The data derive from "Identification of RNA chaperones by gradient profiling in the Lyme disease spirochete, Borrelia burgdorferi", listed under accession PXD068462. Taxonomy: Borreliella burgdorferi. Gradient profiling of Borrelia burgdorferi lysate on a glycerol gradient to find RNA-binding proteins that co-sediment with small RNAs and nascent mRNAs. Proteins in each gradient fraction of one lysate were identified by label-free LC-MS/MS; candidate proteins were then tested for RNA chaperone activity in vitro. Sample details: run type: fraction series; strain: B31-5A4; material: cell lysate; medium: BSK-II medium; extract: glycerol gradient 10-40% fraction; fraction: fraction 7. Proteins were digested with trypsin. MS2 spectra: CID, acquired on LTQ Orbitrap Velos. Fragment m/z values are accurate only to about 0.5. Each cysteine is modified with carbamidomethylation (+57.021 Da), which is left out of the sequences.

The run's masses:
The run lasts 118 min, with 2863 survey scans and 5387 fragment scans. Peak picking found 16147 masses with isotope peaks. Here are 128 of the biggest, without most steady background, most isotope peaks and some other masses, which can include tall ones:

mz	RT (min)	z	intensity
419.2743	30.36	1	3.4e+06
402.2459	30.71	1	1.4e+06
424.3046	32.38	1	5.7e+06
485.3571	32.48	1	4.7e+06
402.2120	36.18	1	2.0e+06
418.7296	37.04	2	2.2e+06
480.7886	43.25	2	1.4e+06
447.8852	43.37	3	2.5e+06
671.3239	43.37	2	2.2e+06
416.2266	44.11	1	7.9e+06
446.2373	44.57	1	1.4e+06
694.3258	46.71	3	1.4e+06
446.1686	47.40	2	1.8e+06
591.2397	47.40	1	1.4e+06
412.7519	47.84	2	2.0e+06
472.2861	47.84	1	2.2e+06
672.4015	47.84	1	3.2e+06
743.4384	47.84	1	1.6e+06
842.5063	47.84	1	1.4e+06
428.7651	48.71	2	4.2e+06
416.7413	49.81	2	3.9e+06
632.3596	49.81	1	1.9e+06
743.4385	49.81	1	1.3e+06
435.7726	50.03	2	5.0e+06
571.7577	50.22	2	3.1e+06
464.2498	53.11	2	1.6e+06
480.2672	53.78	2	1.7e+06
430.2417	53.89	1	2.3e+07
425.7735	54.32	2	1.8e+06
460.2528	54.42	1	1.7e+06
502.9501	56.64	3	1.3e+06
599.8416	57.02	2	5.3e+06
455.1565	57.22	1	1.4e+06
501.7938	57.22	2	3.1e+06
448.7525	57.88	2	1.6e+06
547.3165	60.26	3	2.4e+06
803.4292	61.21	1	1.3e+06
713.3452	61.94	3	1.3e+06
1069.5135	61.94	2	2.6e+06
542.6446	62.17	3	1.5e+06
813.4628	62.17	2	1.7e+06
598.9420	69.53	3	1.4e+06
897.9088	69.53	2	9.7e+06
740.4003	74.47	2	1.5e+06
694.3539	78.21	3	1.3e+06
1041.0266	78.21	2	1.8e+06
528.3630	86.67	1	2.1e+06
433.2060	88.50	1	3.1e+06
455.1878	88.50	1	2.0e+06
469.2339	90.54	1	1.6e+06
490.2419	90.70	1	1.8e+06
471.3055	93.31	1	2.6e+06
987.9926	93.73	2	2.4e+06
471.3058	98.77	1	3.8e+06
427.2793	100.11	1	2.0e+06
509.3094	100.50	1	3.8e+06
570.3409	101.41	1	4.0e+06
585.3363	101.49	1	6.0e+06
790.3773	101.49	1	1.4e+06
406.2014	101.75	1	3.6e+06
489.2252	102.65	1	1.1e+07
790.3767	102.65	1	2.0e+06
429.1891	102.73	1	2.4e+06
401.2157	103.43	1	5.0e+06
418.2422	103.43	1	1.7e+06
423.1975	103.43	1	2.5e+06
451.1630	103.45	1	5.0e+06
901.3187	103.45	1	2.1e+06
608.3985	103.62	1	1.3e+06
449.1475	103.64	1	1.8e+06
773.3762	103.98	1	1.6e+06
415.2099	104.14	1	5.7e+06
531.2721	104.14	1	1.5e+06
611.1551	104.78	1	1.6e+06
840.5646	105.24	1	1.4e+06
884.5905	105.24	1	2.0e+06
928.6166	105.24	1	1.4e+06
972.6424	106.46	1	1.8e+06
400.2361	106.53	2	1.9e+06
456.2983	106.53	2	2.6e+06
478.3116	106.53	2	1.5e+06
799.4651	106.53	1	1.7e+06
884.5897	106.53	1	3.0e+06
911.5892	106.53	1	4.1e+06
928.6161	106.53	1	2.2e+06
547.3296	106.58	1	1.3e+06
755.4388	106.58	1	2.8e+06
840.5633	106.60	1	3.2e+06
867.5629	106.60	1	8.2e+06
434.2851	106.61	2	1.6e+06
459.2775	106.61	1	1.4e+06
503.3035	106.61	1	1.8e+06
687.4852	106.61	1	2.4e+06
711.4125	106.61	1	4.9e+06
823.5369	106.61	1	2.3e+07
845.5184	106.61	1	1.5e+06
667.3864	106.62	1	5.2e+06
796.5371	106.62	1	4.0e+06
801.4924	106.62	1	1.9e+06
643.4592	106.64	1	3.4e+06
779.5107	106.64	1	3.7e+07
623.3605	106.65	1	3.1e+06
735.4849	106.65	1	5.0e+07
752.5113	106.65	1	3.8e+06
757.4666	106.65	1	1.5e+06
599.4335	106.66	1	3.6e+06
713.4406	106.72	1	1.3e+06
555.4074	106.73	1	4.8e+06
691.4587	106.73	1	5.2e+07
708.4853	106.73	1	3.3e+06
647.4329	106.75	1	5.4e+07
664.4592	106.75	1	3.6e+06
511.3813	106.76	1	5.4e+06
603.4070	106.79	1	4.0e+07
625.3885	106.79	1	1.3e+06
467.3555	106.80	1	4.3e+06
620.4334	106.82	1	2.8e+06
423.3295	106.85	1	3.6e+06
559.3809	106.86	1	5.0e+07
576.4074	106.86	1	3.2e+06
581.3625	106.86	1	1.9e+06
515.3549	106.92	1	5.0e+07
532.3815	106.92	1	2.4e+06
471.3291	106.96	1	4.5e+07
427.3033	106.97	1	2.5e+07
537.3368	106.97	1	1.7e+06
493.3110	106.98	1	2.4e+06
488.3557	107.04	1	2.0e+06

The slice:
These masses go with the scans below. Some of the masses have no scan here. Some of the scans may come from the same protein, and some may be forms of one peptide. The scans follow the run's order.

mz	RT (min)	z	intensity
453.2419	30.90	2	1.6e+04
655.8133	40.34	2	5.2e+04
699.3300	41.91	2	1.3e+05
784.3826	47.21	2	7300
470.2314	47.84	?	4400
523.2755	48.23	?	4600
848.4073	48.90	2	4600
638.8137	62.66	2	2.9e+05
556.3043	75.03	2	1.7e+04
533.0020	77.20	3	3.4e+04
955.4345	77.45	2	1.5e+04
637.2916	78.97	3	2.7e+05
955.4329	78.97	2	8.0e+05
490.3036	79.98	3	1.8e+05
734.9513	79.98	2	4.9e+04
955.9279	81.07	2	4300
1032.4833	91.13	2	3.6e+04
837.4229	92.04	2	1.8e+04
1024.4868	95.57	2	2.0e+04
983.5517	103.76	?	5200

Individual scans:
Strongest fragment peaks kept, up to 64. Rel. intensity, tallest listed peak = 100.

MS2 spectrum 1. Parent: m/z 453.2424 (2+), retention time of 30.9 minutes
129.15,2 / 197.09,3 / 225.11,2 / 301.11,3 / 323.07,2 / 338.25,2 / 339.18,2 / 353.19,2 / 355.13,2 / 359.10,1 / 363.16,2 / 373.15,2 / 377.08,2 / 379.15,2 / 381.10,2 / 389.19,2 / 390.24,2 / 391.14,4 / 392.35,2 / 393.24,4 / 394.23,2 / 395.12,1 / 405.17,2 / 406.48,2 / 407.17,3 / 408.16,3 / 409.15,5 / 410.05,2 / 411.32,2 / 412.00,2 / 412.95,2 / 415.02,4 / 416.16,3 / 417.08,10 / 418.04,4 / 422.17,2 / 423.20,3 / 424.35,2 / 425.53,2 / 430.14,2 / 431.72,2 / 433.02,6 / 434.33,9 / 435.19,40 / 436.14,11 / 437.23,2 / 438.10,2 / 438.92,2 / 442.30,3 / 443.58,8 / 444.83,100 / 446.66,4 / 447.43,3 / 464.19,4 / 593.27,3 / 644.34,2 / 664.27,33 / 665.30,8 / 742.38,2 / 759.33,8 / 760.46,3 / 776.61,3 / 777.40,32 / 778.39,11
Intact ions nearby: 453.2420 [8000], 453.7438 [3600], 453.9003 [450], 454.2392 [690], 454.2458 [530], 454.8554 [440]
Best candidate: KIAEAMDK - 99%
Interpreted peaks:
129.15,2 <unassigned> / 197.09,3 <unassigned> / 225.11,2 <unassigned> / 301.11,3 <unassigned> / 323.07,2 <unassigned> / 338.25,2 <unassigned> / 339.18,2 <unassigned> / 353.19,2 <unassigned> / 355.13,2 <unassigned> / 359.10,1 <unassigned> / 363.16,2 <unassigned> / 373.15,2 <unassigned> / 377.08,2 <unassigned> / 379.15,2 <unassigned> / 381.10,2 <unassigned> / 389.19,2 <y7(2+)> / 390.24,2 <unassigned> / 391.14,4 <unassigned> / 392.35,2 <unassigned> / 393.24,4 <y3> / 394.23,2 <unassigned> / 395.12,1 <unassigned> / 405.17,2 <unassigned> / 406.48,2 <unassigned> / 407.17,3 <unassigned> / 408.16,3 <unassigned> / 409.15,5 <unassigned> / 410.05,2 <unassigned> / 411.32,2 <unassigned> / 412.00,2 <unassigned> / 412.95,2 <unassigned> / 415.02,4 <unassigned> / 416.16,3 <unassigned> / 417.08,10 <unassigned> / 418.04,4 <unassigned> / 422.17,2 <unassigned> / 423.20,3 <unassigned> / 424.35,2 <unassigned> / 425.53,2 <unassigned> / 430.14,2 <unassigned> / 431.72,2 <unassigned> / 433.02,6 <unassigned> / 434.33,9 <unassigned> / 435.19,40 <unassigned> / 436.14,11 <unassigned> / 437.23,2 <unassigned> / 438.10,2 <unassigned> / 438.92,2 <unassigned> / 442.30,3 <b4> / 443.58,8 <unassigned> / 444.83,100 <unassigned> / 446.66,4 <unassigned> / 447.43,3 <unassigned> / 464.19,4 <y4> / 593.27,3 <y5> / 644.34,2 <unassigned> / 664.27,33 <y6> / 665.30,8 <y6 13C> / 742.38,2 <unassigned> / 759.33,8 <b7> / 760.46,3 <b7 13C> / 776.61,3 <unassigned> / 777.40,32 <y7> / 778.39,11 <y7 13C>

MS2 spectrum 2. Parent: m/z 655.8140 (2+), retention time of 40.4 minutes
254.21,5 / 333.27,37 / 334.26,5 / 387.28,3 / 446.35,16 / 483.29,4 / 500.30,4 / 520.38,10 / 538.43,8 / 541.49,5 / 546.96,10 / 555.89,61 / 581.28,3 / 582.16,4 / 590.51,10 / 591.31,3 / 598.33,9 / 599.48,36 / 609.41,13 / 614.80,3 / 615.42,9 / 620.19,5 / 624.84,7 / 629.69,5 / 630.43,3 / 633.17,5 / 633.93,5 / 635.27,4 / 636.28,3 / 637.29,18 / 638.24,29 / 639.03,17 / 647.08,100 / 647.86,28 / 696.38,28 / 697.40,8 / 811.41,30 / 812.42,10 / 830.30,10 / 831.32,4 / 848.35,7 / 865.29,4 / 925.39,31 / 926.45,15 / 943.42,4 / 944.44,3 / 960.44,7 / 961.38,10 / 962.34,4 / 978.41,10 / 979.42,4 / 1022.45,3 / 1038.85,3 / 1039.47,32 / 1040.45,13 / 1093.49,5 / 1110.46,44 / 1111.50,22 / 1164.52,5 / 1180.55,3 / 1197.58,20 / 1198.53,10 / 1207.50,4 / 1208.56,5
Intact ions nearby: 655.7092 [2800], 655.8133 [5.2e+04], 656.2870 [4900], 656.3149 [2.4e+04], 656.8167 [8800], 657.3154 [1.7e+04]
Best candidate: ISANNDSYIGEK - 99%
Interpreted peaks:
254.21,5 <b3-18> / 333.27,37 <y3> / 334.26,5 <unassigned> / 387.28,3 <unassigned> / 446.35,16 <y4> / 483.29,4 <b5-17> / 500.30,4 <b5> / 520.38,10 <y9(2+)> / 538.43,8 <unassigned> / 541.49,5 <unassigned> / 546.96,10 <y10-18(2+)> / 555.89,61 <y10(2+)> / 581.28,3 <unassigned> / 582.16,4 <unassigned> / 590.51,10 <y11-18(2+)> / 591.31,3 <unassigned> / 598.33,9 <b6-17> / 599.48,36 <y11(2+)> / 609.41,13 <y5> / 614.80,3 <unassigned> / 615.42,9 <b6> / 620.19,5 <unassigned> / 624.84,7 <unassigned> / 629.69,5 <unassigned> / 630.43,3 <unassigned> / 633.17,5 <unassigned> / 633.93,5 <unassigned> / 635.27,4 <unassigned> / 636.28,3 <unassigned> / 637.29,18 <unassigned> / 638.24,29 <unassigned> / 639.03,17 <unassigned> / 647.08,100 <parent-18(2+)> / 647.86,28 <unassigned> / 696.38,28 <y6> / 697.40,8 <y6 13C> / 811.41,30 <y7> / 812.42,10 <y7 13C> / 830.30,10 <unassigned> / 831.32,4 <unassigned> / 848.35,7 <b8-17> / 865.29,4 <b8> / 925.39,31 <y8> / 926.45,15 <y8 13C> / 943.42,4 <unassigned> / 944.44,3 <unassigned> / 960.44,7 <b9-18> / 961.38,10 <b9-17> / 962.34,4 <b9-17 13C> / 978.41,10 <b9> / 979.42,4 <b9 13C> / 1022.45,3 <y9-17> / 1038.85,3 <unassigned> / 1039.47,32 <y9> / 1040.45,13 <y9 13C> / 1093.49,5 <y10-17> / 1110.46,44 <y10> / 1111.50,22 <y10 13C> / 1164.52,5 <b11> / 1180.55,3 <y11-17> / 1197.58,20 <y11> / 1198.53,10 <y11 13C> / 1207.50,4 <unassigned> / 1208.56,5 <unassigned>

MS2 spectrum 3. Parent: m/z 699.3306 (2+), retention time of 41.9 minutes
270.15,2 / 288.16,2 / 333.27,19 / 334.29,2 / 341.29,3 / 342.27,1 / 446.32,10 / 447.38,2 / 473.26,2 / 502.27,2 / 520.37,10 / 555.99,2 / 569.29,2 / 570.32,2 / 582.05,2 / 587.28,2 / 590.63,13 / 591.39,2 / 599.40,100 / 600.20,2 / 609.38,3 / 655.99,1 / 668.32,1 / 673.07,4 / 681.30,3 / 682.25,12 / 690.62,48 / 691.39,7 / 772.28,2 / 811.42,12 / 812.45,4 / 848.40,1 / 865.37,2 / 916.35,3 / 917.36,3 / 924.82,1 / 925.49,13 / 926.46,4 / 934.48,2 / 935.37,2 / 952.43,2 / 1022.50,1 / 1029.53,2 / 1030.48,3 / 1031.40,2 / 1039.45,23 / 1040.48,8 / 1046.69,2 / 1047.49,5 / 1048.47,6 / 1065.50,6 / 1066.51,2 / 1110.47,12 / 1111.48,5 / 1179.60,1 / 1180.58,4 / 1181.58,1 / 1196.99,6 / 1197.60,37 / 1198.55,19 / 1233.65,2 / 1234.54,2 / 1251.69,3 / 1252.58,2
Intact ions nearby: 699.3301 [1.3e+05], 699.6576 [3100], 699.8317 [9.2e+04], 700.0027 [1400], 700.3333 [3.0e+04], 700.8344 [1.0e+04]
Against scan 2, this peptide measures about 87.03 Da heavier. Recurring here: that scan's y7, y8, y9, y9(2+), y10, y10(2+), y11 and y11(2+). Moved by the same mass: scan 2's b5 to 587.28 (b6 here), b8 to 952.43 (b9 here), b9 to 1065.50 (b10 here), b11 to 1251.69 (b12 here).
Best candidate: SISANNDSYIGEK - 99%
Interpreted peaks:
270.15,2 <unassigned> / 288.16,2 <b3> / 333.27,19 <y3> / 334.29,2 <unassigned> / 341.29,3 <b4-18> / 342.27,1 <unassigned> / 446.32,10 <y4> / 447.38,2 <y4 13C> / 473.26,2 <unassigned> / 502.27,2 <unassigned> / 520.37,10 <y9(2+)> / 555.99,2 <y10(2+)> / 569.29,2 <unassigned> / 570.32,2 <unassigned> / 582.05,2 <unassigned> / 587.28,2 <b6> / 590.63,13 <unassigned> / 591.39,2 <unassigned> / 599.40,100 <y11(2+)> / 600.20,2 <unassigned> / 609.38,3 <y5> / 655.99,1 <unassigned> / 668.32,1 <unassigned> / 673.07,4 <unassigned> / 681.30,3 <unassigned> / 682.25,12 <unassigned> / 690.62,48 <parent-18(2+)> / 691.39,7 <unassigned> / 772.28,2 <unassigned> / 811.42,12 <y7> / 812.45,4 <y7 13C> / 848.40,1 <unassigned> / 865.37,2 <unassigned> / 916.35,3 <unassigned> / 917.36,3 <unassigned> / 924.82,1 <unassigned> / 925.49,13 <y8> / 926.46,4 <y8 13C> / 934.48,2 <unassigned> / 935.37,2 <b9-17> / 952.43,2 <b9> / 1022.50,1 <unassigned> / 1029.53,2 <unassigned> / 1030.48,3 <unassigned> / 1031.40,2 <unassigned> / 1039.45,23 <y9> / 1040.48,8 <y9 13C> / 1046.69,2 <unassigned> / 1047.49,5 <b10-18> / 1048.47,6 <b10-17> / 1065.50,6 <b10> / 1066.51,2 <b10 13C> / 1110.47,12 <y10> / 1111.48,5 <y10 13C> / 1179.60,1 <unassigned> / 1180.58,4 <y11-17> / 1181.58,1 <y11-17 13C> / 1196.99,6 <unassigned> / 1197.60,37 <y11> / 1198.55,19 <y11 13C> / 1233.65,2 <unassigned> / 1234.54,2 <unassigned> / 1251.69,3 <b12> / 1252.58,2 <b12 13C>

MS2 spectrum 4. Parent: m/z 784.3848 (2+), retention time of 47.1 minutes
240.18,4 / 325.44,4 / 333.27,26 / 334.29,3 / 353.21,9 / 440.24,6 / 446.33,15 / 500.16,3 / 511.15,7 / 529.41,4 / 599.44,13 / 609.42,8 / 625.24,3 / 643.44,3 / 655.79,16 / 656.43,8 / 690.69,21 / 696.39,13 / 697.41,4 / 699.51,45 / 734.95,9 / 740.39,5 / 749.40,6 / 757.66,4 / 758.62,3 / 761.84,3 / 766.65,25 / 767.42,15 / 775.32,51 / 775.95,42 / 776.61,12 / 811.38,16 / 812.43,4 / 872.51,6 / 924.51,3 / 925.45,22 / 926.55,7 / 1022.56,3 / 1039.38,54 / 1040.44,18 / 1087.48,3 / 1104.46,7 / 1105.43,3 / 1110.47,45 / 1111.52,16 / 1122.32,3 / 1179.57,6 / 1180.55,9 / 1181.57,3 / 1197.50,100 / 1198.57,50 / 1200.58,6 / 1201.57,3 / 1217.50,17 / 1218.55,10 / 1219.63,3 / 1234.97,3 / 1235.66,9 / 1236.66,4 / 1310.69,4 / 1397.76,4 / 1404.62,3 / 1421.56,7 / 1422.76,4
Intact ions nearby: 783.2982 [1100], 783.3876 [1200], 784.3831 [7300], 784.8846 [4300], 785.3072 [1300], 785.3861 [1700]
Compared with scan 3, the neutral mass is about 170.11 Da heavier. Shared peaks include scan 3's y4, y5, y7, y8, y9, y10, y11 and y11(2+). Shifted by that mass: scan 3's b10 to 1235.66 (b12 here), b12 to 1421.56 (b14 here).
Best candidate: VASISANNDSYIGEK - 99%
Interpreted peaks:
240.18,4 <b3-18> / 325.44,4 <unassigned> / 333.27,26 <y3> / 334.29,3 <unassigned> / 353.21,9 <b4-18> / 440.24,6 <b5-18> / 446.33,15 <y4> / 500.16,3 <unassigned> / 511.15,7 <unassigned> / 529.41,4 <b6> / 599.44,13 <y11(2+)> / 609.42,8 <y5> / 625.24,3 <b7-18> / 643.44,3 <b7> / 655.79,16 <y12(2+)> / 656.43,8 <unassigned> / 690.69,21 <unassigned> / 696.39,13 <y6> / 697.41,4 <y6 13C> / 699.51,45 <y13(2+)> / 734.95,9 <y14(2+)> / 740.39,5 <b8-17> / 749.40,6 <unassigned> / 757.66,4 <unassigned> / 758.62,3 <unassigned> / 761.84,3 <unassigned> / 766.65,25 <unassigned> / 767.42,15 <unassigned> / 775.32,51 <parent-18(2+)> / 775.95,42 <unassigned> / 776.61,12 <unassigned> / 811.38,16 <y7> / 812.43,4 <y7 13C> / 872.51,6 <b9> / 924.51,3 <unassigned> / 925.45,22 <y8> / 926.55,7 <y8 13C> / 1022.56,3 <unassigned> / 1039.38,54 <y9> / 1040.44,18 <y9 13C> / 1087.48,3 <unassigned> / 1104.46,7 <b11-18> / 1105.43,3 <unassigned> / 1110.47,45 <y10> / 1111.52,16 <y10 13C> / 1122.32,3 <unassigned> / 1179.57,6 <y11-18> / 1180.55,9 <y11-17> / 1181.57,3 <y11-17 13C> / 1197.50,100 <y11> / 1198.57,50 <y11 13C> / 1200.58,6 <unassigned> / 1201.57,3 <unassigned> / 1217.50,17 <b12-18> / 1218.55,10 <unassigned> / 1219.63,3 <unassigned> / 1234.97,3 <unassigned> / 1235.66,9 <b12> / 1236.66,4 <b12 13C> / 1310.69,4 <y12> / 1397.76,4 <y13> / 1404.62,3 <b14-17> / 1421.56,7 <b14> / 1422.76,4 <b14 13C>

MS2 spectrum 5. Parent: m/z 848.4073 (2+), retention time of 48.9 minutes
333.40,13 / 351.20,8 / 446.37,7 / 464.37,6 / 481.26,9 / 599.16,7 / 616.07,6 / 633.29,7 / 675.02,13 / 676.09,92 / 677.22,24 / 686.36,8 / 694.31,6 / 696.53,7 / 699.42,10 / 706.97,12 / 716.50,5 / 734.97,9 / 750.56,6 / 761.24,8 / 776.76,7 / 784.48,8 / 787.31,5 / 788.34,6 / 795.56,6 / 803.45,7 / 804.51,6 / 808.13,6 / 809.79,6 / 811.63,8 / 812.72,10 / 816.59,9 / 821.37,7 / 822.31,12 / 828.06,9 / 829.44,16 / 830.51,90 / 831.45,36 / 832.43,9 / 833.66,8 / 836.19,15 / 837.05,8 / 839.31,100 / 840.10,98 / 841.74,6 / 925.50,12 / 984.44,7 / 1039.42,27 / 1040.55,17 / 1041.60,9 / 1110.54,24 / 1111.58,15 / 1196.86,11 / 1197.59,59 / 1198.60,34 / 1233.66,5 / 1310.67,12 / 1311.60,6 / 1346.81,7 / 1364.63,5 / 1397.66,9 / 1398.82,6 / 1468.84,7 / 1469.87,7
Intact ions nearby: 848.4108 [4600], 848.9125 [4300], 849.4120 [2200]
Relative to scan 4, this peptide measures about 128.04 Da heavier. Recurring here: scan 4's y8, y9, y10, y11, y12, y13, y13(2+) and y14(2+).
Best candidate: QVASISANNDSYIGEK - 99%
Interpreted peaks:
333.40,13 <y3> / 351.20,8 <unassigned> / 446.37,7 <y4> / 464.37,6 <unassigned> / 481.26,9 <b5-18> / 599.16,7 <unassigned> / 616.07,6 <unassigned> / 633.29,7 <unassigned> / 675.02,13 <unassigned> / 676.09,92 <unassigned> / 677.22,24 <unassigned> / 686.36,8 <unassigned> / 694.31,6 <unassigned> / 696.53,7 <y6> / 699.42,10 <y13(2+)> / 706.97,12 <unassigned> / 716.50,5 <unassigned> / 734.97,9 <y14(2+)> / 750.56,6 <unassigned> / 761.24,8 <unassigned> / 776.76,7 <unassigned> / 784.48,8 <y15(2+)> / 787.31,5 <unassigned> / 788.34,6 <unassigned> / 795.56,6 <unassigned> / 803.45,7 <unassigned> / 804.51,6 <unassigned> / 808.13,6 <unassigned> / 809.79,6 <unassigned> / 811.63,8 <unassigned> / 812.72,10 <unassigned> / 816.59,9 <unassigned> / 821.37,7 <unassigned> / 822.31,12 <unassigned> / 828.06,9 <unassigned> / 829.44,16 <unassigned> / 830.51,90 <unassigned> / 831.45,36 <unassigned> / 832.43,9 <unassigned> / 833.66,8 <unassigned> / 836.19,15 <unassigned> / 837.05,8 <unassigned> / 839.31,100 <parent-18(2+)> / 840.10,98 <unassigned> / 841.74,6 <unassigned> / 925.50,12 <y8> / 984.44,7 <unassigned> / 1039.42,27 <y9> / 1040.55,17 <y9 13C> / 1041.60,9 <unassigned> / 1110.54,24 <y10> / 1111.58,15 <y10 13C> / 1196.86,11 <unassigned> / 1197.59,59 <y11> / 1198.60,34 <y11 13C> / 1233.66,5 <b12-17> / 1310.67,12 <y12> / 1311.60,6 <y12 13C> / 1346.81,7 <b13-17> / 1364.63,5 <unassigned> / 1397.66,9 <y13> / 1398.82,6 <y13 13C> / 1468.84,7 <y14> / 1469.87,7 <y14 13C>

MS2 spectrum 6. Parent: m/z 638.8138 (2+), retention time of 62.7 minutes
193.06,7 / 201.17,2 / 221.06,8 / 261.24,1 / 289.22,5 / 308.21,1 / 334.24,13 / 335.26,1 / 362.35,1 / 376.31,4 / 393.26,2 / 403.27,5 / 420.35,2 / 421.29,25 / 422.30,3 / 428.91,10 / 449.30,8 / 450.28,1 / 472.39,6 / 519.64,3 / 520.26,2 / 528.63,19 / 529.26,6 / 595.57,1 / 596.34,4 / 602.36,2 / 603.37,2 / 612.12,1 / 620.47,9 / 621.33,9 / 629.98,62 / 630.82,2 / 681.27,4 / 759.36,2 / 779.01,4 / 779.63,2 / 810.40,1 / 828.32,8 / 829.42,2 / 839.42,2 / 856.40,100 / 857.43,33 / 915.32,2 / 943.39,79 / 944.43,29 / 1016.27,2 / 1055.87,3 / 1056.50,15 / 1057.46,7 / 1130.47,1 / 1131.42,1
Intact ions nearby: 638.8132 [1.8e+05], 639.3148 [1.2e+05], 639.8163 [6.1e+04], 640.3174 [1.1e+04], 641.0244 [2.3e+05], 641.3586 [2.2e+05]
Best candidate: GYLSPYFSTNK - 99%
Interpreted peaks:
193.06,7 <a2> / 201.17,2 <unassigned> / 221.06,8 <b2> / 261.24,1 <unassigned> / 289.22,5 <unassigned> / 308.21,1 <unassigned> / 334.24,13 <b3> / 335.26,1 <unassigned> / 362.35,1 <unassigned> / 376.31,4 <unassigned> / 393.26,2 <a4> / 403.27,5 <b4-18> / 420.35,2 <unassigned> / 421.29,25 <b4> / 422.30,3 <b4 13C> / 428.91,10 <y7(2+)> / 449.30,8 <y4> / 450.28,1 <y4 13C> / 472.39,6 <y8(2+)> / 519.64,3 <unassigned> / 520.26,2 <unassigned> / 528.63,19 <y9(2+)> / 529.26,6 <unassigned> / 595.57,1 <unassigned> / 596.34,4 <y5> / 602.36,2 <unassigned> / 603.37,2 <unassigned> / 612.12,1 <unassigned> / 620.47,9 <unassigned> / 621.33,9 <unassigned> / 629.98,62 <parent-18(2+)> / 630.82,2 <unassigned> / 681.27,4 <b6> / 759.36,2 <y6> / 779.01,4 <unassigned> / 779.63,2 <unassigned> / 810.40,1 <b7-18> / 828.32,8 <b7> / 829.42,2 <b7 13C> / 839.42,2 <y7-17> / 856.40,100 <y7> / 857.43,33 <y7 13C> / 915.32,2 <b8> / 943.39,79 <y8> / 944.43,29 <y8 13C> / 1016.27,2 <unassigned> / 1055.87,3 <unassigned> / 1056.50,15 <y9> / 1057.46,7 <y9 13C> / 1130.47,1 <b10> / 1131.42,1 <b10 13C>

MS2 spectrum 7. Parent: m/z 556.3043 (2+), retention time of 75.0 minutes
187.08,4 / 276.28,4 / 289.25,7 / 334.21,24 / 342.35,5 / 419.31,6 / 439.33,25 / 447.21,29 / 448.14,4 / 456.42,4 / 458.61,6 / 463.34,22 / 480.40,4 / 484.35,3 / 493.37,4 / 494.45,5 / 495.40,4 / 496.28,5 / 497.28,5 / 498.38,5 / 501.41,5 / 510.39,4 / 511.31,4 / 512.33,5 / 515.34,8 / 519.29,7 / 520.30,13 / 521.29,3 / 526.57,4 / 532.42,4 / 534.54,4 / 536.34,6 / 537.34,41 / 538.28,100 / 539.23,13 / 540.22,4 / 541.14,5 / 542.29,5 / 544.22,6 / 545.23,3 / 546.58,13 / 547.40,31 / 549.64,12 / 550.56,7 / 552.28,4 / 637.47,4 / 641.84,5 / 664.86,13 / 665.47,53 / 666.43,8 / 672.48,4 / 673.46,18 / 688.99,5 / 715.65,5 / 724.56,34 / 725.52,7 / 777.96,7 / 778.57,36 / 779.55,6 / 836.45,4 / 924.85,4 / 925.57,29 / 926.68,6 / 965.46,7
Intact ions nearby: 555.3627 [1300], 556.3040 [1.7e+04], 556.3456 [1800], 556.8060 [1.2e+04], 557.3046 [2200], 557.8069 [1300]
Best candidate: DAFILIYEK - 99%
Interpreted peaks:
187.08,4 <b2> / 276.28,4 <y2> / 289.25,7 <unassigned> / 334.21,24 <b3> / 342.35,5 <unassigned> / 419.31,6 <a4> / 439.33,25 <y3> / 447.21,29 <b4> / 448.14,4 <b4 13C> / 456.42,4 <unassigned> / 458.61,6 <unassigned> / 463.34,22 <y7(2+)> / 480.40,4 <unassigned> / 484.35,3 <unassigned> / 493.37,4 <unassigned> / 494.45,5 <unassigned> / 495.40,4 <unassigned> / 496.28,5 <unassigned> / 497.28,5 <unassigned> / 498.38,5 <unassigned> / 501.41,5 <unassigned> / 510.39,4 <unassigned> / 511.31,4 <unassigned> / 512.33,5 <unassigned> / 515.34,8 <unassigned> / 519.29,7 <unassigned> / 520.30,13 <unassigned> / 521.29,3 <unassigned> / 526.57,4 <unassigned> / 532.42,4 <a5> / 534.54,4 <unassigned> / 536.34,6 <unassigned> / 537.34,41 <unassigned> / 538.28,100 <unassigned> / 539.23,13 <unassigned> / 540.22,4 <unassigned> / 541.14,5 <unassigned> / 542.29,5 <unassigned> / 544.22,6 <unassigned> / 545.23,3 <unassigned> / 546.58,13 <unassigned> / 547.40,31 <parent-18(2+)> / 549.64,12 <unassigned> / 550.56,7 <unassigned> / 552.28,4 <y4> / 637.47,4 <unassigned> / 641.84,5 <unassigned> / 664.86,13 <unassigned> / 665.47,53 <y5> / 666.43,8 <y5 13C> / 672.48,4 <unassigned> / 673.46,18 <b6> / 688.99,5 <unassigned> / 715.65,5 <unassigned> / 724.56,34 <unassigned> / 725.52,7 <unassigned> / 777.96,7 <unassigned> / 778.57,36 <y6> / 779.55,6 <y6 13C> / 836.45,4 <b7> / 924.85,4 <unassigned> / 925.57,29 <y7> / 926.68,6 <y7 13C> / 965.46,7 <unassigned>

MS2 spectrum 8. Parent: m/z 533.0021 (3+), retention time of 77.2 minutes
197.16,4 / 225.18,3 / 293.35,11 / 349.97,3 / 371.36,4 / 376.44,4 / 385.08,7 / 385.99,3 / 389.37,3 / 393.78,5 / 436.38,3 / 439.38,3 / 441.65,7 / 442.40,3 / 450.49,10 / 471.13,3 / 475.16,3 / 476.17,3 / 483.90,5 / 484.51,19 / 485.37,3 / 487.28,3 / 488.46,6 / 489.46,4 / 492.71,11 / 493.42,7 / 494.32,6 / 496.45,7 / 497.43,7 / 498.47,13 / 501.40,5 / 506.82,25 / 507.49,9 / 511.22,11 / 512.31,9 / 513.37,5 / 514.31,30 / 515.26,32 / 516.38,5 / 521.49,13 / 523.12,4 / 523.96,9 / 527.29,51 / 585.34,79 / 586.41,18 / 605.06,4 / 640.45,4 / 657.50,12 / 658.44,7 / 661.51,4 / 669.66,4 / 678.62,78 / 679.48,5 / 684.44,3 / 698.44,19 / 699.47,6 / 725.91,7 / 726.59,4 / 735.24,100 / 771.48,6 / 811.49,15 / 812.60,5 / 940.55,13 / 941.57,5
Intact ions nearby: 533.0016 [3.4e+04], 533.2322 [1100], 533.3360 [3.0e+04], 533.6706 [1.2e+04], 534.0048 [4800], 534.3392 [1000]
Best candidate: KISSIKELLPVLEK - 99%
Interpreted peaks:
197.16,4 <unassigned> / 225.18,3 <b2-17> / 293.35,11 <y5(2+)> / 349.97,3 <unassigned> / 371.36,4 <unassigned> / 376.44,4 <unassigned> / 385.08,7 <unassigned> / 385.99,3 <unassigned> / 389.37,3 <y3> / 393.78,5 <b7(2+)> / 436.38,3 <unassigned> / 439.38,3 <unassigned> / 441.65,7 <unassigned> / 442.40,3 <unassigned> / 450.49,10 <b8(2+)> / 471.13,3 <unassigned> / 475.16,3 <unassigned> / 476.17,3 <unassigned> / 483.90,5 <unassigned> / 484.51,19 <b13(3+) or y13-18(3+)> / 485.37,3 <unassigned> / 487.28,3 <unassigned> / 488.46,6 <unassigned> / 489.46,4 <unassigned> / 492.71,11 <unassigned> / 493.42,7 <unassigned> / 494.32,6 <unassigned> / 496.45,7 <unassigned> / 497.43,7 <unassigned> / 498.47,13 <unassigned> / 501.40,5 <unassigned> / 506.82,25 <b9(2+)> / 507.49,9 <unassigned> / 511.22,11 <b5-18> / 512.31,9 <unassigned> / 513.37,5 <unassigned> / 514.31,30 <unassigned> / 515.26,32 <unassigned> / 516.38,5 <unassigned> / 521.49,13 <unassigned> / 523.12,4 <unassigned> / 523.96,9 <unassigned> / 527.29,51 <parent-18(3+)> / 585.34,79 <y5> / 586.41,18 <y5 13C> / 605.06,4 <b11(2+)> / 640.45,4 <unassigned> / 657.50,12 <b6> / 658.44,7 <unassigned> / 661.51,4 <b12(2+)> / 669.66,4 <unassigned> / 678.62,78 <y12(2+)> / 679.48,5 <unassigned> / 684.44,3 <unassigned> / 698.44,19 <y6> / 699.47,6 <y6 13C> / 725.91,7 <unassigned> / 726.59,4 <unassigned> / 735.24,100 <y13(2+)> / 771.48,6 <unassigned> / 811.49,15 <y7> / 812.60,5 <y7 13C> / 940.55,13 <y8> / 941.57,5 <y8 13C>

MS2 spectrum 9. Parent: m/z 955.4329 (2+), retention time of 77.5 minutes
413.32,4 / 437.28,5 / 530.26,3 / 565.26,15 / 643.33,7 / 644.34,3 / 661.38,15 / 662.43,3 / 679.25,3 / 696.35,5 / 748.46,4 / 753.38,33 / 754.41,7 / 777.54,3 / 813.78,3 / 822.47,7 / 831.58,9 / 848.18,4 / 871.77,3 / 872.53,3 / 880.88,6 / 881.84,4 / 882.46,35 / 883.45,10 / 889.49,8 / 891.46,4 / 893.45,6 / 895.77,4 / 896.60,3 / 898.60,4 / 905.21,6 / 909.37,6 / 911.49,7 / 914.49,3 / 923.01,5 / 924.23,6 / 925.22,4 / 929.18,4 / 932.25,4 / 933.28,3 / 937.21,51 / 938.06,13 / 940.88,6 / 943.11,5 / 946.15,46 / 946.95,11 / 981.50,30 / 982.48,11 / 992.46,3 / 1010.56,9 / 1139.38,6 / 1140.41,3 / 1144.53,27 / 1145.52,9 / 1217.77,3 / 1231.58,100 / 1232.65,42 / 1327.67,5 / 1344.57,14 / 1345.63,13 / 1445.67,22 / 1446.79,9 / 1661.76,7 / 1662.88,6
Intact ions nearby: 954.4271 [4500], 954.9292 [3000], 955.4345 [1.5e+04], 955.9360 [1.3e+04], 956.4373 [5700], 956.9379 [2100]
Best candidate: TFDTTISYVEGMQFDR - 99%
Interpreted peaks:
413.32,4 <unassigned> / 437.28,5 <unassigned> / 530.26,3 <unassigned> / 565.26,15 <y4> / 643.33,7 <unassigned> / 644.34,3 <unassigned> / 661.38,15 <b6-18> / 662.43,3 <b6-18 13C> / 679.25,3 <unassigned> / 696.35,5 <y5> / 748.46,4 <b7-18> / 753.38,33 <y6> / 754.41,7 <y6 13C> / 777.54,3 <unassigned> / 813.78,3 <unassigned> / 822.47,7 <unassigned> / 831.58,9 <y14(2+)> / 848.18,4 <unassigned> / 871.77,3 <unassigned> / 872.53,3 <unassigned> / 880.88,6 <unassigned> / 881.84,4 <unassigned> / 882.46,35 <y7> / 883.45,10 <y7 13C> / 889.49,8 <unassigned> / 891.46,4 <unassigned> / 893.45,6 <unassigned> / 895.77,4 <unassigned> / 896.60,3 <unassigned> / 898.60,4 <unassigned> / 905.21,6 <unassigned> / 909.37,6 <unassigned> / 911.49,7 <b8-18> / 914.49,3 <unassigned> / 923.01,5 <unassigned> / 924.23,6 <unassigned> / 925.22,4 <unassigned> / 929.18,4 <unassigned> / 932.25,4 <unassigned> / 933.28,3 <unassigned> / 937.21,51 <unassigned> / 938.06,13 <unassigned> / 940.88,6 <unassigned> / 943.11,5 <unassigned> / 946.15,46 <parent-18(2+)> / 946.95,11 <unassigned> / 981.50,30 <y8> / 982.48,11 <y8 13C> / 992.46,3 <unassigned> / 1010.56,9 <b9-18> / 1139.38,6 <unassigned> / 1140.41,3 <unassigned> / 1144.53,27 <y9> / 1145.52,9 <y9 13C> / 1217.77,3 <unassigned> / 1231.58,100 <y10> / 1232.65,42 <y10 13C> / 1327.67,5 <unassigned> / 1344.57,14 <y11> / 1345.63,13 <b12> / 1445.67,22 <y12> / 1446.79,9 <y12 13C> / 1661.76,7 <y14> / 1662.88,6 <y14 13C>

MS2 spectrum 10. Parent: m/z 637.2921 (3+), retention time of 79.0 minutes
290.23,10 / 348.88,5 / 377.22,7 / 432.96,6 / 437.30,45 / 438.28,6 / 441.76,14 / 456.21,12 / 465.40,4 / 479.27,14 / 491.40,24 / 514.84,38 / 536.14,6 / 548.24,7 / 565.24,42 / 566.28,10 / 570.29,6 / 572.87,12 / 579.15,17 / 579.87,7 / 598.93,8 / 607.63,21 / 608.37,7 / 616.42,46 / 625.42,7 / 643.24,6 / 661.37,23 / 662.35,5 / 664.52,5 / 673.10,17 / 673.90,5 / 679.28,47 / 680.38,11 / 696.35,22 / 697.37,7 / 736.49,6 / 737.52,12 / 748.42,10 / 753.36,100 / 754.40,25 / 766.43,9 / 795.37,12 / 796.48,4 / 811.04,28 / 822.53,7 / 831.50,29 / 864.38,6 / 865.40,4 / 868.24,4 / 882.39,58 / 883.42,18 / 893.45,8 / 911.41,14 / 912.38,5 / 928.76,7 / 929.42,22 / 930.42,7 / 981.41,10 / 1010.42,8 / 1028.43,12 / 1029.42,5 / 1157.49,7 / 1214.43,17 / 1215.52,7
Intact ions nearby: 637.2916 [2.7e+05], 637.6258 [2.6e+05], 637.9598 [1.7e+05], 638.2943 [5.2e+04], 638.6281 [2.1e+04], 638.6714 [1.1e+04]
Same neutral mass as scan 9, at another charge. Shared peaks include that scan's y4, y5, y6, y7, y8 and y14(2+).
Best candidate: TFDTTISYVEGMQFDR - 99%
Interpreted peaks:
290.23,10 <y2> / 348.88,5 <unassigned> / 377.22,7 <y6(2+)> / 432.96,6 <unassigned> / 437.30,45 <y3> / 438.28,6 <y3 13C> / 441.76,14 <y7(2+)> / 456.21,12 <b8-18(2+)> / 465.40,4 <b8(2+)> / 479.27,14 <unassigned> / 491.40,24 <y8(2+)> / 514.84,38 <b9(2+)> / 536.14,6 <unassigned> / 548.24,7 <unassigned> / 565.24,42 <y4> / 566.28,10 <unassigned> / 570.29,6 <b10-18(2+)> / 572.87,12 <y9(2+)> / 579.15,17 <b10(2+)> / 579.87,7 <unassigned> / 598.93,8 <b11-18(2+)> / 607.63,21 <unassigned> / 608.37,7 <unassigned> / 616.42,46 <y10(2+)> / 625.42,7 <unassigned> / 643.24,6 <unassigned> / 661.37,23 <b6-18> / 662.35,5 <b6-18 13C> / 664.52,5 <unassigned> / 673.10,17 <y11(2+) or b12(2+)> / 673.90,5 <unassigned> / 679.28,47 <b6> / 680.38,11 <b6 13C> / 696.35,22 <y5> / 697.37,7 <y5 13C> / 736.49,6 <unassigned> / 737.52,12 <b13(2+)> / 748.42,10 <b7-18> / 753.36,100 <y6> / 754.40,25 <y6 13C> / 766.43,9 <b7> / 795.37,12 <unassigned> / 796.48,4 <unassigned> / 811.04,28 <b14(2+)> / 822.53,7 <unassigned> / 831.50,29 <y14(2+)> / 864.38,6 <y7-18> / 865.40,4 <unassigned> / 868.24,4 <unassigned> / 882.39,58 <y7> / 883.42,18 <y7 13C> / 893.45,8 <unassigned> / 911.41,14 <b8-18> / 912.38,5 <b8-18 13C> / 928.76,7 <unassigned> / 929.42,22 <b8> / 930.42,7 <b8 13C> / 981.41,10 <y8> / 1010.42,8 <unassigned> / 1028.43,12 <b9> / 1029.42,5 <b9 13C> / 1157.49,7 <b10> / 1214.43,17 <b11 or y10-17> / 1215.52,7 <unassigned>

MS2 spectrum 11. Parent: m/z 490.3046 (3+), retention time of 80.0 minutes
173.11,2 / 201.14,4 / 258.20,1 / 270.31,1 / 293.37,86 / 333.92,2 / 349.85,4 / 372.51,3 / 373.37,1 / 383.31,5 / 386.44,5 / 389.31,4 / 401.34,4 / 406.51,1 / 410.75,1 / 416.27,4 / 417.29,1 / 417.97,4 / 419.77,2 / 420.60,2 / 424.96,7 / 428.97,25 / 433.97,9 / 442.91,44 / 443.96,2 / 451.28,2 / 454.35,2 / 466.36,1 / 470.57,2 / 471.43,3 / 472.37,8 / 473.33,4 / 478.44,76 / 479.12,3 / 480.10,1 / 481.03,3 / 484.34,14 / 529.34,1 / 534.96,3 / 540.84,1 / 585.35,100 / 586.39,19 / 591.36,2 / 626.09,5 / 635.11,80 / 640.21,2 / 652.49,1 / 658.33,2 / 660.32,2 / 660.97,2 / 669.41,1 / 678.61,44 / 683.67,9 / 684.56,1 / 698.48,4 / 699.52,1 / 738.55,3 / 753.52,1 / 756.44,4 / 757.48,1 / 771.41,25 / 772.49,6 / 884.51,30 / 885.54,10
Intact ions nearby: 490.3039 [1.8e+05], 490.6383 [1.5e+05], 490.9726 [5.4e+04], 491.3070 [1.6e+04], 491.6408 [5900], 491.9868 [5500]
Relative to scan 8, the neutral mass is about 128.09 Da lighter. Recurring here: that scan's y3, y5, y5(2+), y6 and y12(2+). Shifted by that mass, divided by the ion's charge: scan 8's b8(2+) to 386.44 (b7(2+) here), b9(2+) to 442.91 (b8(2+) here).
Best candidate: ISSIKELLPVLEK - 99%
Interpreted peaks:
173.11,2 <unassigned> / 201.14,4 <b2> / 258.20,1 <unassigned> / 270.31,1 <unassigned> / 293.37,86 <y5(2+)> / 333.92,2 <unassigned> / 349.85,4 <y6(2+)> / 372.51,3 <unassigned> / 373.37,1 <unassigned> / 383.31,5 <b4-18> / 386.44,5 <b7(2+)> / 389.31,4 <y3> / 401.34,4 <b4> / 406.51,1 <unassigned> / 410.75,1 <unassigned> / 416.27,4 <unassigned> / 417.29,1 <unassigned> / 417.97,4 <unassigned> / 419.77,2 <unassigned> / 420.60,2 <unassigned> / 424.96,7 <unassigned> / 428.97,25 <unassigned> / 433.97,9 <b8-18(2+)> / 442.91,44 <b8(2+)> / 443.96,2 <unassigned> / 451.28,2 <unassigned> / 454.35,2 <unassigned> / 466.36,1 <unassigned> / 470.57,2 <unassigned> / 471.43,3 <unassigned> / 472.37,8 <unassigned> / 473.33,4 <unassigned> / 478.44,76 <unassigned> / 479.12,3 <unassigned> / 480.10,1 <unassigned> / 481.03,3 <unassigned> / 484.34,14 <parent-18(3+)> / 529.34,1 <unassigned> / 534.96,3 <y9(2+)> / 540.84,1 <unassigned> / 585.35,100 <y5> / 586.39,19 <y5 13C> / 591.36,2 <unassigned> / 626.09,5 <unassigned> / 635.11,80 <y11(2+)> / 640.21,2 <unassigned> / 652.49,1 <unassigned> / 658.33,2 <b6> / 660.32,2 <unassigned> / 660.97,2 <unassigned> / 669.41,1 <unassigned> / 678.61,44 <y12(2+)> / 683.67,9 <unassigned> / 684.56,1 <unassigned> / 698.48,4 <y6> / 699.52,1 <y6 13C> / 738.55,3 <unassigned> / 753.52,1 <unassigned> / 756.44,4 <unassigned> / 757.48,1 <unassigned> / 771.41,25 <b7> / 772.49,6 <b7 13C> / 884.51,30 <b8> / 885.54,10 <b8 13C>

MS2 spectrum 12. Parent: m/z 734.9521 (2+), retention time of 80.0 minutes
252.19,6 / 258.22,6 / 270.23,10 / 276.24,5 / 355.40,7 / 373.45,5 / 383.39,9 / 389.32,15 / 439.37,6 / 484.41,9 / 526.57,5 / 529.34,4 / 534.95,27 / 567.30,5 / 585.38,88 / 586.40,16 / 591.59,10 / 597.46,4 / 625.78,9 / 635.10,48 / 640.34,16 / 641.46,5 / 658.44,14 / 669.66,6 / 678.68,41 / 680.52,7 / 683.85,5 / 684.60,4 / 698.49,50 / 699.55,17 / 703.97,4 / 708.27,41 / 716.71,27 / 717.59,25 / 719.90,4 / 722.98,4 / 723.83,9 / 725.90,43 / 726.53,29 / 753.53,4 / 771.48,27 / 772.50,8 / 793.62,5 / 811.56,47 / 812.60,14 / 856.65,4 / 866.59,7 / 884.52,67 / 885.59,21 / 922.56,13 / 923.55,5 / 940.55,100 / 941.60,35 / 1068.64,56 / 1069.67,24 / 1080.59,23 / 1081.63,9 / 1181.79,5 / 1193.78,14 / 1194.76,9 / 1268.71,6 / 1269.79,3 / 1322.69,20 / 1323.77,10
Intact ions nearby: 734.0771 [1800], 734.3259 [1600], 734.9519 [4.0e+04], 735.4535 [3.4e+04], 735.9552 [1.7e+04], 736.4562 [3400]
Same neutral mass as scan 11, in a different charge state and at about the same time. The peaks in common include that scan's b7, b8, y3, y5, y6, y9(2+), y11(2+) and y12(2+).
Best candidate: ISSIKELLPVLEK - 99%
Interpreted peaks:
252.19,6 <unassigned> / 258.22,6 <y2-18> / 270.23,10 <b3-18> / 276.24,5 <y2> / 355.40,7 <unassigned> / 373.45,5 <unassigned> / 383.39,9 <b4-18> / 389.32,15 <y3> / 439.37,6 <unassigned> / 484.41,9 <unassigned> / 526.57,5 <unassigned> / 529.34,4 <b5> / 534.95,27 <y9(2+)> / 567.30,5 <y5-18> / 585.38,88 <y5> / 586.40,16 <y5 13C> / 591.59,10 <y10(2+)> / 597.46,4 <b11(2+)> / 625.78,9 <unassigned> / 635.10,48 <y11(2+)> / 640.34,16 <b6-18> / 641.46,5 <unassigned> / 658.44,14 <b6> / 669.66,6 <unassigned> / 678.68,41 <y12(2+)> / 680.52,7 <y6-18> / 683.85,5 <unassigned> / 684.60,4 <unassigned> / 698.49,50 <y6> / 699.55,17 <y6 13C> / 703.97,4 <unassigned> / 708.27,41 <unassigned> / 716.71,27 <unassigned> / 717.59,25 <unassigned> / 719.90,4 <unassigned> / 722.98,4 <unassigned> / 723.83,9 <unassigned> / 725.90,43 <parent-18(2+)> / 726.53,29 <unassigned> / 753.53,4 <b7-18> / 771.48,27 <b7> / 772.50,8 <b7 13C> / 793.62,5 <y7-18> / 811.56,47 <y7> / 812.60,14 <y7 13C> / 856.65,4 <a8> / 866.59,7 <b8-18> / 884.52,67 <b8> / 885.59,21 <b8 13C> / 922.56,13 <y8-18> / 923.55,5 <unassigned> / 940.55,100 <y8> / 941.60,35 <y8 13C> / 1068.64,56 <y9> / 1069.67,24 <y9 13C> / 1080.59,23 <b10> / 1081.63,9 <b10 13C> / 1181.79,5 <y10> / 1193.78,14 <b11> / 1194.76,9 <b11 13C> / 1268.71,6 <y11> / 1269.79,3 <y11 13C> / 1322.69,20 <b12> / 1323.77,10 <b12 13C>

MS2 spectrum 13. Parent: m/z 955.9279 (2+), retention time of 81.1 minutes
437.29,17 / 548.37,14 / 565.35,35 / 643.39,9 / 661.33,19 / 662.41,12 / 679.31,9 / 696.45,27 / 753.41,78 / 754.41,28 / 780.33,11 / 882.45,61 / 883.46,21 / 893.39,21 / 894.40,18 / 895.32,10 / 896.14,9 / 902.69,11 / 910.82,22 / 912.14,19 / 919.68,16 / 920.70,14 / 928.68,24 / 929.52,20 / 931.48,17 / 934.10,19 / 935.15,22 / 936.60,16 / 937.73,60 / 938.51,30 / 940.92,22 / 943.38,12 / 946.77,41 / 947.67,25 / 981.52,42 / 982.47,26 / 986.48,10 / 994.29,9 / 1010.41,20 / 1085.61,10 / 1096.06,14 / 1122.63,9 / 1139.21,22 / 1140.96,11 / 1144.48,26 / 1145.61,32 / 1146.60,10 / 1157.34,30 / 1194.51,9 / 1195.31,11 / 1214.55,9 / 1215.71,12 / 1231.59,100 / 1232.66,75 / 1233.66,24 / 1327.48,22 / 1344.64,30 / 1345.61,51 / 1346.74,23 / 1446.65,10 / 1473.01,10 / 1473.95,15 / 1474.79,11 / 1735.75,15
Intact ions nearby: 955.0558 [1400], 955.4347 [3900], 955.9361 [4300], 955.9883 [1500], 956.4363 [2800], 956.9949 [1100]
Best candidate: TFDTTISYVEGMQFDR picked at isotope +1 - 90%
Interpreted peaks:
437.29,17 <y3> / 548.37,14 <b5-18 or y4-17> / 565.35,35 <y4> / 643.39,9 <unassigned> / 661.33,19 <b6-18> / 662.41,12 <unassigned> / 679.31,9 <b6 or y5-17> / 696.45,27 <y5> / 753.41,78 <y6> / 754.41,28 <y6 13C> / 780.33,11 <unassigned> / 882.45,61 <y7> / 883.46,21 <y7 13C> / 893.39,21 <unassigned> / 894.40,18 <unassigned> / 895.32,10 <unassigned> / 896.14,9 <unassigned> / 902.69,11 <unassigned> / 910.82,22 <unassigned> / 912.14,19 <unassigned> / 919.68,16 <unassigned> / 920.70,14 <unassigned> / 928.68,24 <unassigned> / 929.52,20 <unassigned> / 931.48,17 <unassigned> / 934.10,19 <unassigned> / 935.15,22 <unassigned> / 936.60,16 <unassigned> / 937.73,60 <unassigned> / 938.51,30 <unassigned> / 940.92,22 <unassigned> / 943.38,12 <unassigned> / 946.77,41 <parent-18(2+)> / 947.67,25 <unassigned> / 981.52,42 <y8> / 982.47,26 <y8 13C> / 986.48,10 <unassigned> / 994.29,9 <unassigned> / 1010.41,20 <unassigned> / 1085.61,10 <unassigned> / 1096.06,14 <unassigned> / 1122.63,9 <unassigned> / 1139.21,22 <unassigned> / 1140.96,11 <unassigned> / 1144.48,26 <y9> / 1145.61,32 <unassigned> / 1146.60,10 <unassigned> / 1157.34,30 <unassigned> / 1194.51,9 <unassigned> / 1195.31,11 <unassigned> / 1214.55,9 <b11 or y10-17> / 1215.71,12 <unassigned> / 1231.59,100 <y10> / 1232.66,75 <y10 13C> / 1233.66,24 <unassigned> / 1327.48,22 <unassigned> / 1344.64,30 <y11> / 1345.61,51 <b12> / 1346.74,23 <b12 13C> / 1446.65,10 <unassigned> / 1473.01,10 <unassigned> / 1473.95,15 <unassigned> / 1474.79,11 <unassigned> / 1735.75,15 <b15>

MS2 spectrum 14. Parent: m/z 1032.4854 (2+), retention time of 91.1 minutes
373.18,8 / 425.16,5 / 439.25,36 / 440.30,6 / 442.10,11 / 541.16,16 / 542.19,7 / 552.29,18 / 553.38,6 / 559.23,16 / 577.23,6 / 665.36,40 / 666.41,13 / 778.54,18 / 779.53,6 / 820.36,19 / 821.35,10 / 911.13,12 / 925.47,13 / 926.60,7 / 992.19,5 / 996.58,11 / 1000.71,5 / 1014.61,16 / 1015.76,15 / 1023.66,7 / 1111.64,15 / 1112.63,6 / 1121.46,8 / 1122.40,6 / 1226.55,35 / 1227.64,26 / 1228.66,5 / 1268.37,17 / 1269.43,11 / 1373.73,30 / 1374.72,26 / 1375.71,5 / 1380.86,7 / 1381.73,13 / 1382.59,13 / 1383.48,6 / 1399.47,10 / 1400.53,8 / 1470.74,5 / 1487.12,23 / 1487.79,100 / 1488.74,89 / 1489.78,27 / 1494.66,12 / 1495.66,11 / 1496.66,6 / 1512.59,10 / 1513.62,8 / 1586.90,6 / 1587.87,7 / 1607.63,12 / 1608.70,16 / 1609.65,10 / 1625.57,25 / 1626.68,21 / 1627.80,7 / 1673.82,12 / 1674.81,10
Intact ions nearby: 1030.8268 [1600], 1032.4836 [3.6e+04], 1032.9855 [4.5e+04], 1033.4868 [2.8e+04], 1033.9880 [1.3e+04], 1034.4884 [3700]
Against scan 7, the neutral mass is about 952.36 Da heavier. Shared peaks include that scan's y3, y4, y5, y6 and y7. Shifted by that mass: that scan's b4 to 1399.47 (b12 here).
Best candidate: ENM[Oxidation]SVNFDDAFILIYEK - 99%
Interpreted peaks:
373.18,8 <b3-18> / 425.16,5 <unassigned> / 439.25,36 <y3> / 440.30,6 <y3 13C> / 442.10,11 <unassigned> / 541.16,16 <unassigned> / 542.19,7 <unassigned> / 552.29,18 <y4> / 553.38,6 <y4 13C> / 559.23,16 <b5-18> / 577.23,6 <b5> / 665.36,40 <y5> / 666.41,13 <y5 13C> / 778.54,18 <y6> / 779.53,6 <y6 13C> / 820.36,19 <b7-18> / 821.35,10 <unassigned> / 911.13,12 <y15(2+)> / 925.47,13 <y7> / 926.60,7 <y7 13C> / 992.19,5 <unassigned> / 996.58,11 <y8> / 1000.71,5 <unassigned> / 1014.61,16 <unassigned> / 1015.76,15 <unassigned> / 1023.66,7 <parent-18(2+)> / 1111.64,15 <y9> / 1112.63,6 <y9 13C> / 1121.46,8 <b10-18> / 1122.40,6 <unassigned> / 1226.55,35 <y10> / 1227.64,26 <y10 13C> / 1228.66,5 <unassigned> / 1268.37,17 <unassigned> / 1269.43,11 <unassigned> / 1373.73,30 <y11> / 1374.72,26 <y11 13C> / 1375.71,5 <unassigned> / 1380.86,7 <unassigned> / 1381.73,13 <unassigned> / 1382.59,13 <unassigned> / 1383.48,6 <unassigned> / 1399.47,10 <b12> / 1400.53,8 <b12 13C> / 1470.74,5 <y12-17> / 1487.12,23 <unassigned> / 1487.79,100 <y12> / 1488.74,89 <y12 13C> / 1489.78,27 <unassigned> / 1494.66,12 <b13-18> / 1495.66,11 <unassigned> / 1496.66,6 <unassigned> / 1512.59,10 <b13> / 1513.62,8 <b13 13C> / 1586.90,6 <y13> / 1587.87,7 <unassigned> / 1607.63,12 <unassigned> / 1608.70,16 <b14-17> / 1609.65,10 <b14-17 13C> / 1625.57,25 <unassigned> / 1626.68,21 <unassigned> / 1627.80,7 <unassigned> / 1673.82,12 <y14> / 1674.81,10 <y14 13C>

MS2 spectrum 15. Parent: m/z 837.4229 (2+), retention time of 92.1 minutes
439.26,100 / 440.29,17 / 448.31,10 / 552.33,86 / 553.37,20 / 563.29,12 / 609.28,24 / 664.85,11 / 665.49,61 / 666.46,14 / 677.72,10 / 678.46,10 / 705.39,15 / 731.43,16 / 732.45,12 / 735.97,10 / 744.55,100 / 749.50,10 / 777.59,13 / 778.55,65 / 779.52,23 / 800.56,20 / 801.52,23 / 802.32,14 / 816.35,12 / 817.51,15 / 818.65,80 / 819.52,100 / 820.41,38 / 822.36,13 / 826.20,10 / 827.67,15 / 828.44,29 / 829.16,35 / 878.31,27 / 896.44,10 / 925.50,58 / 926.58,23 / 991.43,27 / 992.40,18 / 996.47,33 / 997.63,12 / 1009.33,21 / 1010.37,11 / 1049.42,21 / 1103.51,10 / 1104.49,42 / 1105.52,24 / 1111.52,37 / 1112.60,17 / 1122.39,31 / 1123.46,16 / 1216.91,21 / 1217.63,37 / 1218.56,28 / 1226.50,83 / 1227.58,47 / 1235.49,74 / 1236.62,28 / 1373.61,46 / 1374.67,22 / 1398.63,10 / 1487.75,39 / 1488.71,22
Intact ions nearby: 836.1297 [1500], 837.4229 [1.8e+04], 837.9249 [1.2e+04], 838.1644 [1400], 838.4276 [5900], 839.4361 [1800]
Compared with scan 7, this peptide measures about 562.24 Da heavier. The peaks in common include that scan's y3, y4, y5, y6 and y7. Shifted by that mass, divided by the ion's charge: scan 7's b3 to 896.44 (b8 here), b4 to 1009.33 (b9 here), b6 to 1235.49 (b11 here), b7 to 1398.63 (b12 here), y7(2+) to 744.55 (y12(2+) here).
Best candidate: SVNFDDAFILIYEK - 99%
Interpreted peaks:
439.26,100 <y3> / 440.29,17 <y3 13C> / 448.31,10 <b4> / 552.33,86 <y4> / 553.37,20 <y4 13C> / 563.29,12 <b5> / 609.28,24 <unassigned> / 664.85,11 <unassigned> / 665.49,61 <y5> / 666.46,14 <y5 13C> / 677.72,10 <unassigned> / 678.46,10 <b6 or y11-18(2+)> / 705.39,15 <unassigned> / 731.43,16 <unassigned> / 732.45,12 <unassigned> / 735.97,10 <unassigned> / 744.55,100 <y12(2+)> / 749.50,10 <unassigned> / 777.59,13 <unassigned> / 778.55,65 <y6> / 779.52,23 <y6 13C> / 800.56,20 <unassigned> / 801.52,23 <unassigned> / 802.32,14 <unassigned> / 816.35,12 <unassigned> / 817.51,15 <unassigned> / 818.65,80 <unassigned> / 819.52,100 <unassigned> / 820.41,38 <unassigned> / 822.36,13 <unassigned> / 826.20,10 <unassigned> / 827.67,15 <unassigned> / 828.44,29 <parent-18(2+)> / 829.16,35 <unassigned> / 878.31,27 <b8-18> / 896.44,10 <b8> / 925.50,58 <y7> / 926.58,23 <y7 13C> / 991.43,27 <b9-18> / 992.40,18 <unassigned> / 996.47,33 <y8> / 997.63,12 <y8 13C> / 1009.33,21 <b9> / 1010.37,11 <b9 13C> / 1049.42,21 <unassigned> / 1103.51,10 <unassigned> / 1104.49,42 <b10-18> / 1105.52,24 <b10-18 13C> / 1111.52,37 <y9> / 1112.60,17 <y9 13C> / 1122.39,31 <b10> / 1123.46,16 <b10 13C> / 1216.91,21 <unassigned> / 1217.63,37 <b11-18> / 1218.56,28 <unassigned> / 1226.50,83 <y10> / 1227.58,47 <y10 13C> / 1235.49,74 <b11> / 1236.62,28 <b11 13C> / 1373.61,46 <y11> / 1374.67,22 <y11 13C> / 1398.63,10 <b12> / 1487.75,39 <y12> / 1488.71,22 <y12 13C>

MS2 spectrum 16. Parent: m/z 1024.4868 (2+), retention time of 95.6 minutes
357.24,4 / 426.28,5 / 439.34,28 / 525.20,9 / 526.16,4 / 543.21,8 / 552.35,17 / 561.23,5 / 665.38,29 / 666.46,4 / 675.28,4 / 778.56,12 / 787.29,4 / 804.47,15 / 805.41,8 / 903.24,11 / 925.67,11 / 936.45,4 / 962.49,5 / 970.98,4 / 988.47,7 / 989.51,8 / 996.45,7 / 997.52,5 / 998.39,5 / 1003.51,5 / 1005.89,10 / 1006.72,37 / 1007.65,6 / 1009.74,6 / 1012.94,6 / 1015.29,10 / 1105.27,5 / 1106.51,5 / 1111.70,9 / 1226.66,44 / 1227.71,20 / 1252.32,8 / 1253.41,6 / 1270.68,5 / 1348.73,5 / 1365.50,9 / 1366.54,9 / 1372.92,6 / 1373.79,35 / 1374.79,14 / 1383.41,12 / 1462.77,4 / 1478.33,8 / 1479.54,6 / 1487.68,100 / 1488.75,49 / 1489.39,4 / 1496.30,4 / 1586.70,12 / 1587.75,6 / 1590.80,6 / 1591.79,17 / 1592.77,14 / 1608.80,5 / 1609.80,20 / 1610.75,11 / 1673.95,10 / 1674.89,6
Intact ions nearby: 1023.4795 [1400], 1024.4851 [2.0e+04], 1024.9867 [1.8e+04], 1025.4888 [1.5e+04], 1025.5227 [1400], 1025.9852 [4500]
Relative to scan 14, the neutral mass is about 16.00 Da lighter. Shared peaks include scan 14's y7, y8, y9, y10, y11, y12, y13 and y14. Shifted by that mass, divided by the ion's charge: scan 14's b5 to 561.23, b12 to 1383.41, y15(2+) to 903.24.
Best candidate: ENMSVNFDDAFILIYEK - 99%
Interpreted peaks:
357.24,4 <b3-18> / 426.28,5 <unassigned> / 439.34,28 <y3> / 525.20,9 <unassigned> / 526.16,4 <unassigned> / 543.21,8 <b5-18> / 552.35,17 <y4> / 561.23,5 <b5> / 665.38,29 <y5> / 666.46,4 <y5 13C> / 675.28,4 <b6> / 778.56,12 <y6> / 787.29,4 <unassigned> / 804.47,15 <b7-18> / 805.41,8 <unassigned> / 903.24,11 <y15(2+)> / 925.67,11 <y7> / 936.45,4 <unassigned> / 962.49,5 <unassigned> / 970.98,4 <unassigned> / 988.47,7 <unassigned> / 989.51,8 <unassigned> / 996.45,7 <y8> / 997.52,5 <y8 13C> / 998.39,5 <unassigned> / 1003.51,5 <unassigned> / 1005.89,10 <unassigned> / 1006.72,37 <unassigned> / 1007.65,6 <unassigned> / 1009.74,6 <unassigned> / 1012.94,6 <unassigned> / 1015.29,10 <parent-18(2+)> / 1105.27,5 <unassigned> / 1106.51,5 <b10-17> / 1111.70,9 <y9> / 1226.66,44 <y10> / 1227.71,20 <y10 13C> / 1252.32,8 <unassigned> / 1253.41,6 <unassigned> / 1270.68,5 <b11> / 1348.73,5 <unassigned> / 1365.50,9 <b12-18> / 1366.54,9 <b12-18 13C> / 1372.92,6 <unassigned> / 1373.79,35 <y11> / 1374.79,14 <y11 13C> / 1383.41,12 <b12> / 1462.77,4 <unassigned> / 1478.33,8 <unassigned> / 1479.54,6 <unassigned> / 1487.68,100 <y12> / 1488.75,49 <y12 13C> / 1489.39,4 <unassigned> / 1496.30,4 <unassigned> / 1586.70,12 <y13> / 1587.75,6 <y13 13C> / 1590.80,6 <unassigned> / 1591.79,17 <b14-18> / 1592.77,14 <unassigned> / 1608.80,5 <unassigned> / 1609.80,20 <b14> / 1610.75,11 <b14 13C> / 1673.95,10 <y14> / 1674.89,6 <y14 13C>

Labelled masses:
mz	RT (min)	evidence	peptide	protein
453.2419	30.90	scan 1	KIAEAMDK	groEL
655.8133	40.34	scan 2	ISANNDSYIGEK	groEL
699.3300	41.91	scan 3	SISANNDSYIGEK	groEL
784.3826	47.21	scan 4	VASISANNDSYIGEK	groEL
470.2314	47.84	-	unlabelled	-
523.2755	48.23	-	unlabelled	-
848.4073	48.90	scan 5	QVASISANNDSYIGEK	groEL
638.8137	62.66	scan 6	GYLSPYFSTNK	groEL
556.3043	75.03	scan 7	DAFILIYEK	groEL
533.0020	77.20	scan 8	KISSIKELLPVLEK	groEL
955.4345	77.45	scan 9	TFDTTISYVEGMQFDR	groEL
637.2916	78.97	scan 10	TFDTTISYVEGMQFDR	groEL
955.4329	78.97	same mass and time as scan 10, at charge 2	TFDTTISYVEGMQFDR	groEL
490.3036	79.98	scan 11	ISSIKELLPVLEK	groEL
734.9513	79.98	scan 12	ISSIKELLPVLEK	groEL
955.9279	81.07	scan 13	TFDTTISYVEGMQFDR picked at isotope +1	groEL
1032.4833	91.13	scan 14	ENM[Oxidation]SVNFDDAFILIYEK	groEL
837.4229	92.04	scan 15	SVNFDDAFILIYEK	groEL
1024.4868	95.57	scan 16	ENMSVNFDDAFILIYEK	groEL
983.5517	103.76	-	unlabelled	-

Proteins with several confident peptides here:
- Scans 1, 2, 3, 4, 5, 6, 7, 8, 9, 10, 11, 12, 13, 14, 15 and 16: 12 peptides of Chaperonin GroEL (groEL, P0C923). These scans cover residues 145-167 and 181-238 of its 545 residues.